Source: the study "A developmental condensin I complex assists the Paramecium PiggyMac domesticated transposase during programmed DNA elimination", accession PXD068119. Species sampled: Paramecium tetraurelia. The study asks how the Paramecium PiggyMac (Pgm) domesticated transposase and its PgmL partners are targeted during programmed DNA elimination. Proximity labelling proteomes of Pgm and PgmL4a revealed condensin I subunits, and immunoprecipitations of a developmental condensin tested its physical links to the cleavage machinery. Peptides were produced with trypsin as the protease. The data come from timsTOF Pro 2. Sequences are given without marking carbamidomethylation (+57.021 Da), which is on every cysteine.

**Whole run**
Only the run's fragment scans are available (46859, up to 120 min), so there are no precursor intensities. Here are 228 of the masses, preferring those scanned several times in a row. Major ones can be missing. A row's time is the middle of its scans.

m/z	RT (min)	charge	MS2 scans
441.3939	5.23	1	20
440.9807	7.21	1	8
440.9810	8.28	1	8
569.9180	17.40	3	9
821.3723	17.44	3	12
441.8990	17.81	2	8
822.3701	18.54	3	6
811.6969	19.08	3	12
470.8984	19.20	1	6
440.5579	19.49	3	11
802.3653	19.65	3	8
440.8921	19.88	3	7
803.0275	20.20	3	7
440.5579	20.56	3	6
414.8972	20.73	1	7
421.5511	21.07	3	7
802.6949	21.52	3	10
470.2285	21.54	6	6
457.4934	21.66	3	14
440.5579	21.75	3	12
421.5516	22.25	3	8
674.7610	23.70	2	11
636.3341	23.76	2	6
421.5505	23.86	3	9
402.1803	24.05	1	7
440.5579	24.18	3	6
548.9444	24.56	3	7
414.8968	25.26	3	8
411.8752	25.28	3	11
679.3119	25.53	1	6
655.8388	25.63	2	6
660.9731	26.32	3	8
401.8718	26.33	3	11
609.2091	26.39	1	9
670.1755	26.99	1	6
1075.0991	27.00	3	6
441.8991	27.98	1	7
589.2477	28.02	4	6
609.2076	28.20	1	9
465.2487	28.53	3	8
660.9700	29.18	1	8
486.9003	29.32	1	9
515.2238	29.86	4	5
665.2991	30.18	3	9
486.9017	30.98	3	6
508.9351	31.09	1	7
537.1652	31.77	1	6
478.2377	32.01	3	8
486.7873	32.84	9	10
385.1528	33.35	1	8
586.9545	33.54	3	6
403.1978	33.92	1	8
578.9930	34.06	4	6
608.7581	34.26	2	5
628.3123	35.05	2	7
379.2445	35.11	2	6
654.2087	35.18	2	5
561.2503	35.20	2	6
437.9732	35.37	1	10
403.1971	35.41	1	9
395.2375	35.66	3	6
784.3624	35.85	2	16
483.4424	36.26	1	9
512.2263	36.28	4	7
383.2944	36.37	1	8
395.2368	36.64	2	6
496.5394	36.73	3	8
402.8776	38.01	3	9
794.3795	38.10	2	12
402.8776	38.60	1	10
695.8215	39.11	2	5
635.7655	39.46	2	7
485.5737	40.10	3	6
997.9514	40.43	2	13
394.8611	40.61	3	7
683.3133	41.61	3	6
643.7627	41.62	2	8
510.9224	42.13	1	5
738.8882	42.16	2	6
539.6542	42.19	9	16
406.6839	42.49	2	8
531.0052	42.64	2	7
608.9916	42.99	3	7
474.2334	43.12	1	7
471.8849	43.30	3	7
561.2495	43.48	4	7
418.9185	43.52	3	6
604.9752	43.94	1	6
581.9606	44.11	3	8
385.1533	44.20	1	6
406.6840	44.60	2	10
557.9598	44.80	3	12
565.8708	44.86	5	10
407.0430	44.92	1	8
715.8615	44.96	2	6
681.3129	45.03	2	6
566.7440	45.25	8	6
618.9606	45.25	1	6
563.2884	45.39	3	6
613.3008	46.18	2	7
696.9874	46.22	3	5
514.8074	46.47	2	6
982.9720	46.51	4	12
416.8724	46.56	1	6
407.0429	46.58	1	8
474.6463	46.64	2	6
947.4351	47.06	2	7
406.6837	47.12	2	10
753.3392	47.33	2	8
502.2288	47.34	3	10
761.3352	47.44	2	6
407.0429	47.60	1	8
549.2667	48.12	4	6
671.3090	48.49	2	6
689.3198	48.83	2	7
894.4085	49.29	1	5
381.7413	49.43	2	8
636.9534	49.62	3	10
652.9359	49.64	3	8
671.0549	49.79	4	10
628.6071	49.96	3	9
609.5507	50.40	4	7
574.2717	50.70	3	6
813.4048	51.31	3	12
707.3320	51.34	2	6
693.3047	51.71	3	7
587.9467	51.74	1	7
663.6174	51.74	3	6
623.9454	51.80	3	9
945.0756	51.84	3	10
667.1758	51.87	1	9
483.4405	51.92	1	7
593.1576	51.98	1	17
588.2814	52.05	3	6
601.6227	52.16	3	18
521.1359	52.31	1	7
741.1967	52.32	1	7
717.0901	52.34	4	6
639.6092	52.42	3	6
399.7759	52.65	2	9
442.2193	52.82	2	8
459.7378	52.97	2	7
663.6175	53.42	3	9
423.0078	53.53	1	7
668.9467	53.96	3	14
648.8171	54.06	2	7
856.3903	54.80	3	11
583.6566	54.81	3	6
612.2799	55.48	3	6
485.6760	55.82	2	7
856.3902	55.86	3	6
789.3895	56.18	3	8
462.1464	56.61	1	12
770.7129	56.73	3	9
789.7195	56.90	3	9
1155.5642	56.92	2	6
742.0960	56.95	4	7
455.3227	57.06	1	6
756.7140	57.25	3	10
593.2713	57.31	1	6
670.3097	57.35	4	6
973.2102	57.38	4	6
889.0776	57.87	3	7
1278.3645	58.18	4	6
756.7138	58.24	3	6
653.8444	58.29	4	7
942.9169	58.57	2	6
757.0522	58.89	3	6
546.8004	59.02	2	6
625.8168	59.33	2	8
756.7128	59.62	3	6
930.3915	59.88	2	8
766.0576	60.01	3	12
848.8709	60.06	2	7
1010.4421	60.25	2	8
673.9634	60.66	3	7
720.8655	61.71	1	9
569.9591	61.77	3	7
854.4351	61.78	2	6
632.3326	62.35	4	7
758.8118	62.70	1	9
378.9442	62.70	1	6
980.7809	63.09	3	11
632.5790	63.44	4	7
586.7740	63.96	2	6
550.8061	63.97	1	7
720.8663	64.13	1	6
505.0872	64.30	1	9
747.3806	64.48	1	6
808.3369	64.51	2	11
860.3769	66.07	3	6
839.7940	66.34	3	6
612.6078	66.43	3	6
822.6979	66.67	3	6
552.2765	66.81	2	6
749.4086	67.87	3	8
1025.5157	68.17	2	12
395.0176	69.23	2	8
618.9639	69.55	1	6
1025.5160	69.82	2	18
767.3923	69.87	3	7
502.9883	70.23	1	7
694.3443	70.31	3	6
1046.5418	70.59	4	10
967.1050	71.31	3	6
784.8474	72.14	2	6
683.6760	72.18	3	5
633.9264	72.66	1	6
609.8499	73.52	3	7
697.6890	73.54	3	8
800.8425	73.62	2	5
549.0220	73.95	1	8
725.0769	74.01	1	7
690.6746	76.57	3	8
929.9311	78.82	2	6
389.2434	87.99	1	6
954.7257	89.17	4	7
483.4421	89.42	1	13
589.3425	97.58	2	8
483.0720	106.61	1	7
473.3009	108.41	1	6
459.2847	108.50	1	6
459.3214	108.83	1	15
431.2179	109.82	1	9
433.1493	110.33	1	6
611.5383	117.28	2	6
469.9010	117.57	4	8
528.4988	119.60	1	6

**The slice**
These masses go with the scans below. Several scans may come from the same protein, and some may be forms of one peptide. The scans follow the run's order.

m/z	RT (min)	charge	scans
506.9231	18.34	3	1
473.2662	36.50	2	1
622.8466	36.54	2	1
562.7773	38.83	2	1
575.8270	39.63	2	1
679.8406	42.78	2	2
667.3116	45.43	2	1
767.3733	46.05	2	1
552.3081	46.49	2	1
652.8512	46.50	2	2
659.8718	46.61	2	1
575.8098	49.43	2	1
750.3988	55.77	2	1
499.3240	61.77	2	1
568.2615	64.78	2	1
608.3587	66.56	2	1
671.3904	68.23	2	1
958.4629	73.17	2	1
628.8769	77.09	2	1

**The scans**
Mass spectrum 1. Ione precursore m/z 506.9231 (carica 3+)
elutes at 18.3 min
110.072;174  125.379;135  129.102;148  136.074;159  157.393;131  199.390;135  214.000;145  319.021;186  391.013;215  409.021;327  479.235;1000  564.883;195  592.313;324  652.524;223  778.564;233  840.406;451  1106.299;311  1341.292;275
Call: HNINISSAEDYKK [highly likely, 90%]
Explained peaks: b4 at 479.235, y7 at 840.406, b5 at 592.313, immonium H at 110.072, immonium Y at 136.074, y1-H2O at 129.102

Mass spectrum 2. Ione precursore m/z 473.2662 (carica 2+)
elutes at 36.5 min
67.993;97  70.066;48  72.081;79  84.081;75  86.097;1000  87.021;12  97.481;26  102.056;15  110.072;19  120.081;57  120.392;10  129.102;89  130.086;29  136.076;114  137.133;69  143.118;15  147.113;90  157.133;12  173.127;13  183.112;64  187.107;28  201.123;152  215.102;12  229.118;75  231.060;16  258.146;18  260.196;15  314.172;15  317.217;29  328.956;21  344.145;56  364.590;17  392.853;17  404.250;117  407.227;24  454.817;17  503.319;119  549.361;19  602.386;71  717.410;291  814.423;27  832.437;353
Call: IDDVVSGIK [almost certain, 99%]
Explained peaks: immonium L/I at 86.097, y8 at 832.437, y7 at 717.410, a2 at 201.123, y5 at 503.319, y4 at 404.250, y1 at 147.113, y1-H2O at 129.102, immonium V at 72.081, immonium K-NH3 at 84.081, b2 at 229.118, y6 at 602.386, b3 at 344.145, y3 at 317.217, y1-NH3 at 130.086, internal-VS at 187.107, y8-H2O at 814.423, internal-SGI at 258.146, internal-DD at 231.060, internal-DVV at 314.172, y2 at 260.196, internal-DV at 215.102

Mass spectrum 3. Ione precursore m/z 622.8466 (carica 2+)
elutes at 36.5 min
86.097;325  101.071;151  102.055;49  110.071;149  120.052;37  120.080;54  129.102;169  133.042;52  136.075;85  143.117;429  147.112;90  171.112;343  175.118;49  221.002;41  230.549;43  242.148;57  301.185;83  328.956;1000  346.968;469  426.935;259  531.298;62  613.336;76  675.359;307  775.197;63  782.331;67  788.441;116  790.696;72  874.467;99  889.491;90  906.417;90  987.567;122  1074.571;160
Call: AVANTLSSSLGPK [almost certain, 99%]
Explained peaks: a2 at 143.117, b2 at 171.112, immonium L/I at 86.097, y7 at 675.359, y1-H2O at 129.102, y11 at 1074.571, y8 at 788.441, y9 at 889.491, y1 at 147.112, y3 at 301.185, b3 at 242.148

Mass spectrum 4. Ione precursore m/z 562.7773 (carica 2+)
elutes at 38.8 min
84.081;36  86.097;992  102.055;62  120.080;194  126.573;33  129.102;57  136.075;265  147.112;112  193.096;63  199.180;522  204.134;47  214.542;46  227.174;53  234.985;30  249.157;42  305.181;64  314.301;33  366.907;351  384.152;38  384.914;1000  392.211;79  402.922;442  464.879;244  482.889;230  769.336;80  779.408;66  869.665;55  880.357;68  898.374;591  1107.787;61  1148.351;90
Call: LIEDDFSTGK [almost certain, 99%]
Explained peaks: immonium L/I at 86.097, y8 at 898.374, a2 at 199.180, immonium F at 120.080, y1 at 147.112, y7 at 769.336, y4 at 392.211, y8-H2O at 880.357, y3 at 305.181, immonium E at 102.055, y1-H2O at 129.102, b2 at 227.174, y2 at 204.134, immonium K-NH3 at 84.081

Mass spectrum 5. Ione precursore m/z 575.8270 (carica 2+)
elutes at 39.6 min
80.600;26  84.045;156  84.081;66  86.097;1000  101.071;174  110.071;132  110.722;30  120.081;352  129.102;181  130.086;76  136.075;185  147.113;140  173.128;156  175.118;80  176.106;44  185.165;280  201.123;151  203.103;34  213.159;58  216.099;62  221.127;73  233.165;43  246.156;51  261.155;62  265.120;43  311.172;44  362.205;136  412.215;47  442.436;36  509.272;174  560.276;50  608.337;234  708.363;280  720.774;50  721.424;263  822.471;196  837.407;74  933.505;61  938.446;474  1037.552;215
Call: ISQTIVFTNK [almost certain, 99%]
Explained peaks: immonium L/I at 86.097, immonium F at 120.081, internal-IV-CO at 185.165, y6 at 721.424, y5 at 608.337, y9 at 1037.552, y7 at 822.471, y1-H2O at 129.102, immonium Q at 101.071, y4 at 509.272, immonium Q-NH3 at 84.045, a2 at 173.128, b2 at 201.123, y1 at 147.113, y3 at 362.205, y1-NH3 at 130.086, immonium K-NH3 at 84.081, internal-SQ at 216.099, y2 at 261.155, y8-NH3 at 933.505, internal-IV at 213.159, b4-H2O at 412.215, b3-H2O at 311.172

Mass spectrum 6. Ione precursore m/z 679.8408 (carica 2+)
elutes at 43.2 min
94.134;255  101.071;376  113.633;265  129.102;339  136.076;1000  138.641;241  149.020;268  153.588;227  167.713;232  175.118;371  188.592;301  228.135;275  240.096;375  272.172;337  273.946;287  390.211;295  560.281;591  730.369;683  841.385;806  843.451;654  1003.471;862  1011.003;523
Call: LNQCLETDLPR [almost certain, 99%]
Explained peaks: y8 at 1003.471, b7-H2O at 841.385, y6 at 730.369, y7 at 843.451, immonium Q at 101.071, y1 at 175.118, y2 at 272.172, b2 at 228.135

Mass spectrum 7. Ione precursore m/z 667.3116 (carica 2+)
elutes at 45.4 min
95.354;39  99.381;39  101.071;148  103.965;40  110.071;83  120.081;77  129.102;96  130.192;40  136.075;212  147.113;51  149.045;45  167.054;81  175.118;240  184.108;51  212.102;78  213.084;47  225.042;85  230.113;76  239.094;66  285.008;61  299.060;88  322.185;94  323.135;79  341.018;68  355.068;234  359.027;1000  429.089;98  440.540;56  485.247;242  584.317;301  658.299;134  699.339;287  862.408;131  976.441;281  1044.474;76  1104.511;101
Call: QTQNYDVYFR [almost certain, 99%]
Explained peaks: y4 at 584.317, y5 at 699.339, y7 at 976.441, y3 at 485.247, y1 at 175.118, immonium Y at 136.075, a1 at 101.071, precursor-H2O^2+ at 658.299, y6 at 862.408, y8 at 1104.511, y2 at 322.185, b2-H2O at 212.102, immonium F at 120.081, b2 at 230.113, b2-NH3 at 213.084

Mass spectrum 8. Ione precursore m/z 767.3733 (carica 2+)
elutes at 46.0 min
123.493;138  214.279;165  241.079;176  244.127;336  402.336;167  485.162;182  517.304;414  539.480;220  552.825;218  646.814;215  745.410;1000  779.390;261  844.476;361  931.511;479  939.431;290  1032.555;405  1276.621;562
Call: QEEDTSVVEGLTAR [highly likely, 90%]
Explained peaks: y7 at 745.410, y12 at 1276.621, y9 at 931.511, y5 at 517.304, y10 at 1032.555, y8 at 844.476, b2-NH3 at 241.079

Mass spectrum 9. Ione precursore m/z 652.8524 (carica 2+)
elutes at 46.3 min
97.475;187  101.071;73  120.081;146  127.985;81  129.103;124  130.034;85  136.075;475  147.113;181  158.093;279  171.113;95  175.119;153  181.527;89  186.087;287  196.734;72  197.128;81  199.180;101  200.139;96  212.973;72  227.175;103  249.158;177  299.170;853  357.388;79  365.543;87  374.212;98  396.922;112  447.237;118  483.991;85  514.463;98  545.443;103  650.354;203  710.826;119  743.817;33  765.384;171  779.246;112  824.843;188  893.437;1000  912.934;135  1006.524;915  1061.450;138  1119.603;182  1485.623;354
Call: NALIQDNVYVR [almost certain, 99%]
Explained peaks: y7 at 893.437, y8 at 1006.524, b3 at 299.170, immonium Y at 136.075, b2 at 186.087, a2 at 158.093, y5 at 650.354, y9 at 1119.603, y6 at 765.384, y1 at 175.119, internal-LI at 227.175, internal-LI-CO at 199.180, immonium Q at 101.071

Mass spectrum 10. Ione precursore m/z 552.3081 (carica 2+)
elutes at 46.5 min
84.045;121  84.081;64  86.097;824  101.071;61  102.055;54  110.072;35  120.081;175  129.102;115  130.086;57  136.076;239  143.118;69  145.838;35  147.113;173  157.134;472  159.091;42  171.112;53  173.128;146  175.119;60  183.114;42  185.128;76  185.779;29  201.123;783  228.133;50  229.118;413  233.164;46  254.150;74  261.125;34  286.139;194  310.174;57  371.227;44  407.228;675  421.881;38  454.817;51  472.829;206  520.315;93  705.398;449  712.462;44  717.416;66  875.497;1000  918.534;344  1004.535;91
Call: VEGLGQLPYK [almost certain, 99%]
Explained peaks: y8 at 875.497, immonium L/I at 86.097, a2 at 201.123, y3 at 407.228, y6 at 705.398, b2 at 229.118, immonium Y at 136.076, b3 at 286.139, y1 at 147.113, immonium E-H2O at 84.045, y1-H2O at 129.102, y4 at 520.315, y9 at 1004.535, internal-GL-CO at 143.118, immonium K-NH3 at 84.081, immonium Q at 101.071, y1-NH3 at 130.086, y2 at 310.174, immonium E at 102.055, internal-GL at 171.112, internal-GLG at 228.133, internal-PY at 261.125

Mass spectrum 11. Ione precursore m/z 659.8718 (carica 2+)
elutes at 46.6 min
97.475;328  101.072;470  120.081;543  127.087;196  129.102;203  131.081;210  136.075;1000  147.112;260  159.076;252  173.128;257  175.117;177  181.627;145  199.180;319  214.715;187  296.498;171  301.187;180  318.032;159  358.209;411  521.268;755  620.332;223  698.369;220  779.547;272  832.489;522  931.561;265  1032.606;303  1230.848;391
Call: SAQTVVLVYGPGK [almost certain, 99%]
Explained peaks: immonium Y at 136.075, y5 at 521.268, y8 at 832.489, immonium Q at 101.072, y4 at 358.209, y10 at 1032.606, y9 at 931.561, y1 at 147.112, b2 at 159.076, y6 at 620.332, a2 at 131.081, y1-H2O at 129.102, y3 at 301.187

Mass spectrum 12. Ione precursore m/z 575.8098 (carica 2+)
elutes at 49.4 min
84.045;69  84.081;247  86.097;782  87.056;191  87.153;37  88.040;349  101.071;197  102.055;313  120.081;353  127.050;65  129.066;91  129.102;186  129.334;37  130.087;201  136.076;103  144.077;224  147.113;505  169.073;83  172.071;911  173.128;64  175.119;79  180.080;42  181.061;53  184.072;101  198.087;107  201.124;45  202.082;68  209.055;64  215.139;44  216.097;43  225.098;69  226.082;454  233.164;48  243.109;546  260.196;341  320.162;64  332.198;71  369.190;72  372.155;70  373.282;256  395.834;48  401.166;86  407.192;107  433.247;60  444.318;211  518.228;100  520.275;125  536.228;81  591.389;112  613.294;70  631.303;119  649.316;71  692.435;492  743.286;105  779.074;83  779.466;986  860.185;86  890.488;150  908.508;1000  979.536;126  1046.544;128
Call: NGAESTFALIK [almost certain, 99%]
Explained peaks: y8 at 908.508, y7 at 779.466, b2 at 172.071, immonium L/I at 86.097, b3 at 243.109, y1 at 147.113, y6 at 692.435, b3-NH3 at 226.082, immonium F at 120.081, y2 at 260.196, immonium E at 102.055, y3 at 373.282, immonium K-NH3 at 84.081, a2 at 144.077, y4 at 444.318, y1-NH3 at 130.087, internal-GA-CO at 101.071, a1 at 87.056, y1-H2O at 129.102, y8-H2O at 890.488, y9 at 979.536, y5 at 591.389, internal-STFA at 407.192, internal-GA at 129.066, internal-FAL at 332.198, b4 at 372.155, b3-H2O at 225.098, immonium E-H2O at 84.045, internal-TFA at 320.162, internal-TFAL at 433.247

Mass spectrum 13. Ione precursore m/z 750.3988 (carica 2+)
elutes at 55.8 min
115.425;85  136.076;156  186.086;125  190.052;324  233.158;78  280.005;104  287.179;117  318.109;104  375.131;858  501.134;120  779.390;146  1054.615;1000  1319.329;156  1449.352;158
Call: [+42.0106]-M[+15.9949]QGAPVIVVNANTK [highly likely, 90%]
Explained peaks: y10 at 1054.615, b3 at 375.131, b1 at 190.052, internal-QG at 186.086, b2 at 318.109

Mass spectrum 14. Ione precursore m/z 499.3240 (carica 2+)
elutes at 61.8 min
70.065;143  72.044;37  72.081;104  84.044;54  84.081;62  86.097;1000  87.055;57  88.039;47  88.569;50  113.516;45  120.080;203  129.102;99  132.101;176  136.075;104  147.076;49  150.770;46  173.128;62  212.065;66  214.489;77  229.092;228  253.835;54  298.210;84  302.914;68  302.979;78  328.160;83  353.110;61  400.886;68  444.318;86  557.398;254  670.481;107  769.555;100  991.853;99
Call: NNVIIALIK [almost certain, 99%]
Explained peaks: immonium L/I at 86.097, y5 at 557.398, b2 at 229.092, y6 at 670.481, immonium V at 72.081, y7 at 769.555, y1-H2O at 129.102, y4 at 444.318, internal-IIA at 298.210, b3 at 328.160, b2-NH3 at 212.065, immonium K-NH3 at 84.081, a1 at 87.055

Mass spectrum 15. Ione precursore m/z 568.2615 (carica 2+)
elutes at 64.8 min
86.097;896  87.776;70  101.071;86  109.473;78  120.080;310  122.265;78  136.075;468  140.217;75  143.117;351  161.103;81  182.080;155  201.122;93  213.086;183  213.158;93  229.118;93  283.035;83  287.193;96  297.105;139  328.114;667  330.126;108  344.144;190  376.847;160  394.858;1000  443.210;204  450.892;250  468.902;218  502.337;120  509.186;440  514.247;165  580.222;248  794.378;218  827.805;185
Call: IDDVIAPDDY [almost certain, 99%]
Explained peaks: immonium L/I at 86.097, internal-PDD at 328.114, immonium Y at 136.075, y4 at 509.186, y5 at 580.222, b4 at 443.210, b3 at 344.144, y1 at 182.080, y2 at 297.105, internal-DDV at 330.126, a2 at 201.122, b2 at 229.118

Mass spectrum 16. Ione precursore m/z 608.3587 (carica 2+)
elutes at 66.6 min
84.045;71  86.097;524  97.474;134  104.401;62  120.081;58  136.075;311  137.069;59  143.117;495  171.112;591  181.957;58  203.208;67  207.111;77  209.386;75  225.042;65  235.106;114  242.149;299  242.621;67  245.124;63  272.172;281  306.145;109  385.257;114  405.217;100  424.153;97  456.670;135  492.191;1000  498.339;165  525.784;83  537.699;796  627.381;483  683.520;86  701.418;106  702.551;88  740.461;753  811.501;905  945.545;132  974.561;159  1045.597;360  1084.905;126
Call: AVAYALEIIPR [almost certain, 99%]
Explained peaks: y7 at 811.501, y6 at 740.461, b2 at 171.112, immonium L/I at 86.097, a2 at 143.117, y5 at 627.381, y9 at 1045.597, immonium Y at 136.075, b3 at 242.149, y2 at 272.172, y4 at 498.339, y8 at 974.561, y3 at 385.257, internal-AY at 235.106, internal-AYA at 306.145, b4 at 405.217, internal-AY-CO at 207.111, immonium E-H2O at 84.045

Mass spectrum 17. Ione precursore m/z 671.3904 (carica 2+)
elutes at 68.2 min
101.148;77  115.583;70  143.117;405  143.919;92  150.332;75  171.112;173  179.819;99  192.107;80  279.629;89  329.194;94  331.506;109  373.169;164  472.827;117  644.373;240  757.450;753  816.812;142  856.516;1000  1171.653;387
Call: AVSDIVLTTLGPR [almost certain, 99%]
Explained peaks: y8 at 856.516, y7 at 757.450, a2 at 143.117, y11 at 1171.653, y6 at 644.373, b2 at 171.112, b4 at 373.169, y3 at 329.194

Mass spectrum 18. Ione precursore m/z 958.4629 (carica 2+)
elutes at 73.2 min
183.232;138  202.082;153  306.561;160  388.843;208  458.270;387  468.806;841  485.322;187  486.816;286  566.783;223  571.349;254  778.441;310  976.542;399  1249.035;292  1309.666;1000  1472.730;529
Call: NSNQYGFEIEYLPVSR [highly likely, 90%]
Explained peaks: y11 at 1309.666, y12 at 1472.730, y8 at 976.542, y4 at 458.270, y5 at 571.349, b2 at 202.082

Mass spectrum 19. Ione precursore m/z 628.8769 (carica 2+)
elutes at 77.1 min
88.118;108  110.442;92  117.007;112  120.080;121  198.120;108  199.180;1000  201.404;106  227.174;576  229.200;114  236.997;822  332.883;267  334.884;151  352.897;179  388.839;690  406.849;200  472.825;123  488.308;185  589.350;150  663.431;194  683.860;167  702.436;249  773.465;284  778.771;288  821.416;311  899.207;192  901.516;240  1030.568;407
Call: LLEQALTLLDK [almost certain, 99%]
Explained peaks: a2 at 199.180, b2 at 227.174, y9 at 1030.568, y7 at 773.465, y6 at 702.436, y8 at 901.516, y4 at 488.308, y5 at 589.350

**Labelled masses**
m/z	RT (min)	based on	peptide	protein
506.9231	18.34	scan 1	HNINISSAEDYKK	T-complex protein 1 subunit epsilon (A0D8I9)
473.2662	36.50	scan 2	IDDVVSGIK	T-complex protein 1 subunit gamma (A0EF94)
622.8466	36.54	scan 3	AVANTLSSSLGPK	a variant or close relative of T-complex protein 1 subunit epsilon (A0D8I9)
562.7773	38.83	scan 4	LIEDDFSTGK	a variant or close relative of KdC1
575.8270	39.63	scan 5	ISQTIVFTNK	Uncharacterized protein (A0DLT7)
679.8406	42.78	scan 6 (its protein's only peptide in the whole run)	LNQCLETDLPR	Uncharacterized protein (A0C1R7) (rests on one peptide)
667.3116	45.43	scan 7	QTQNYDVYFR	KdC1
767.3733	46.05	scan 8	QEEDTSVVEGLTAR	Uncharacterized protein (A0E0F5)
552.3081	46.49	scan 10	VEGLGQLPYK	T-complex protein 1 subunit gamma (A0EF94)
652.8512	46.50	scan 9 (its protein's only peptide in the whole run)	NALIQDNVYVR	Carbonic anhydrase/acetlytransferase, putative (Q6BG71) (rests on one peptide)
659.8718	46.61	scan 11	SAQTVVLVYGPGK	Uncharacterized protein (A0DLT7)
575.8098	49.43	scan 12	NGAESTFALIK	Pyruvate phosphate dikinase AMP/ATP-binding domain-containing protein (A0DCE1)
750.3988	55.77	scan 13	[+42.0106]-M[+15.9949]QGAPVIVVNANTK	T-complex protein 1 subunit gamma (A0EF94)
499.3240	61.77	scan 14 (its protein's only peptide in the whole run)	NNVIIALIK	TLDc domain-containing protein (A0BV06) (rests on one peptide)
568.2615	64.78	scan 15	IDDVIAPDDY	T-complex protein 1 subunit epsilon (A0D8I9)
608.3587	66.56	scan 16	AVAYALEIIPR	T-complex protein 1 subunit gamma (A0EF94)
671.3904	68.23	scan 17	AVSDIVLTTLGPR	T-complex protein 1 subunit gamma (A0EF94)
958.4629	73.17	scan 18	NSNQYGFEIEYLPVSR	KdC1
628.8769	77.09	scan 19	LLEQALTLLDK	T-complex protein 1 subunit epsilon (A0D8I9)

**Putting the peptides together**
- Scans 1, 3, 15 and 19: 4 peptides of T-complex protein 1 subunit epsilon (GSPATT00014302001, A0D8I9) or of its close relatives.
- Scans 2, 10, 13, 16 and 17: 5 peptides of T-complex protein 1 subunit gamma (GSPATT00026308001, A0EF94). These scans cover residues 1-14, 31-43, 429-449 and 519-527 of its 551 residues.
- Scans 4, 7 and 18: 3 peptides of Chromosome undetermined scaffold_52, whole genome shotgun sequence (KdC1, Q3SE02) or of its close relatives.
- Scans 5 and 11: 2 peptides of Uncharacterized protein (GSPATT00039636001, A0DLT7). These scans cover residues 203-212 and 817-829 of its 1433 residues.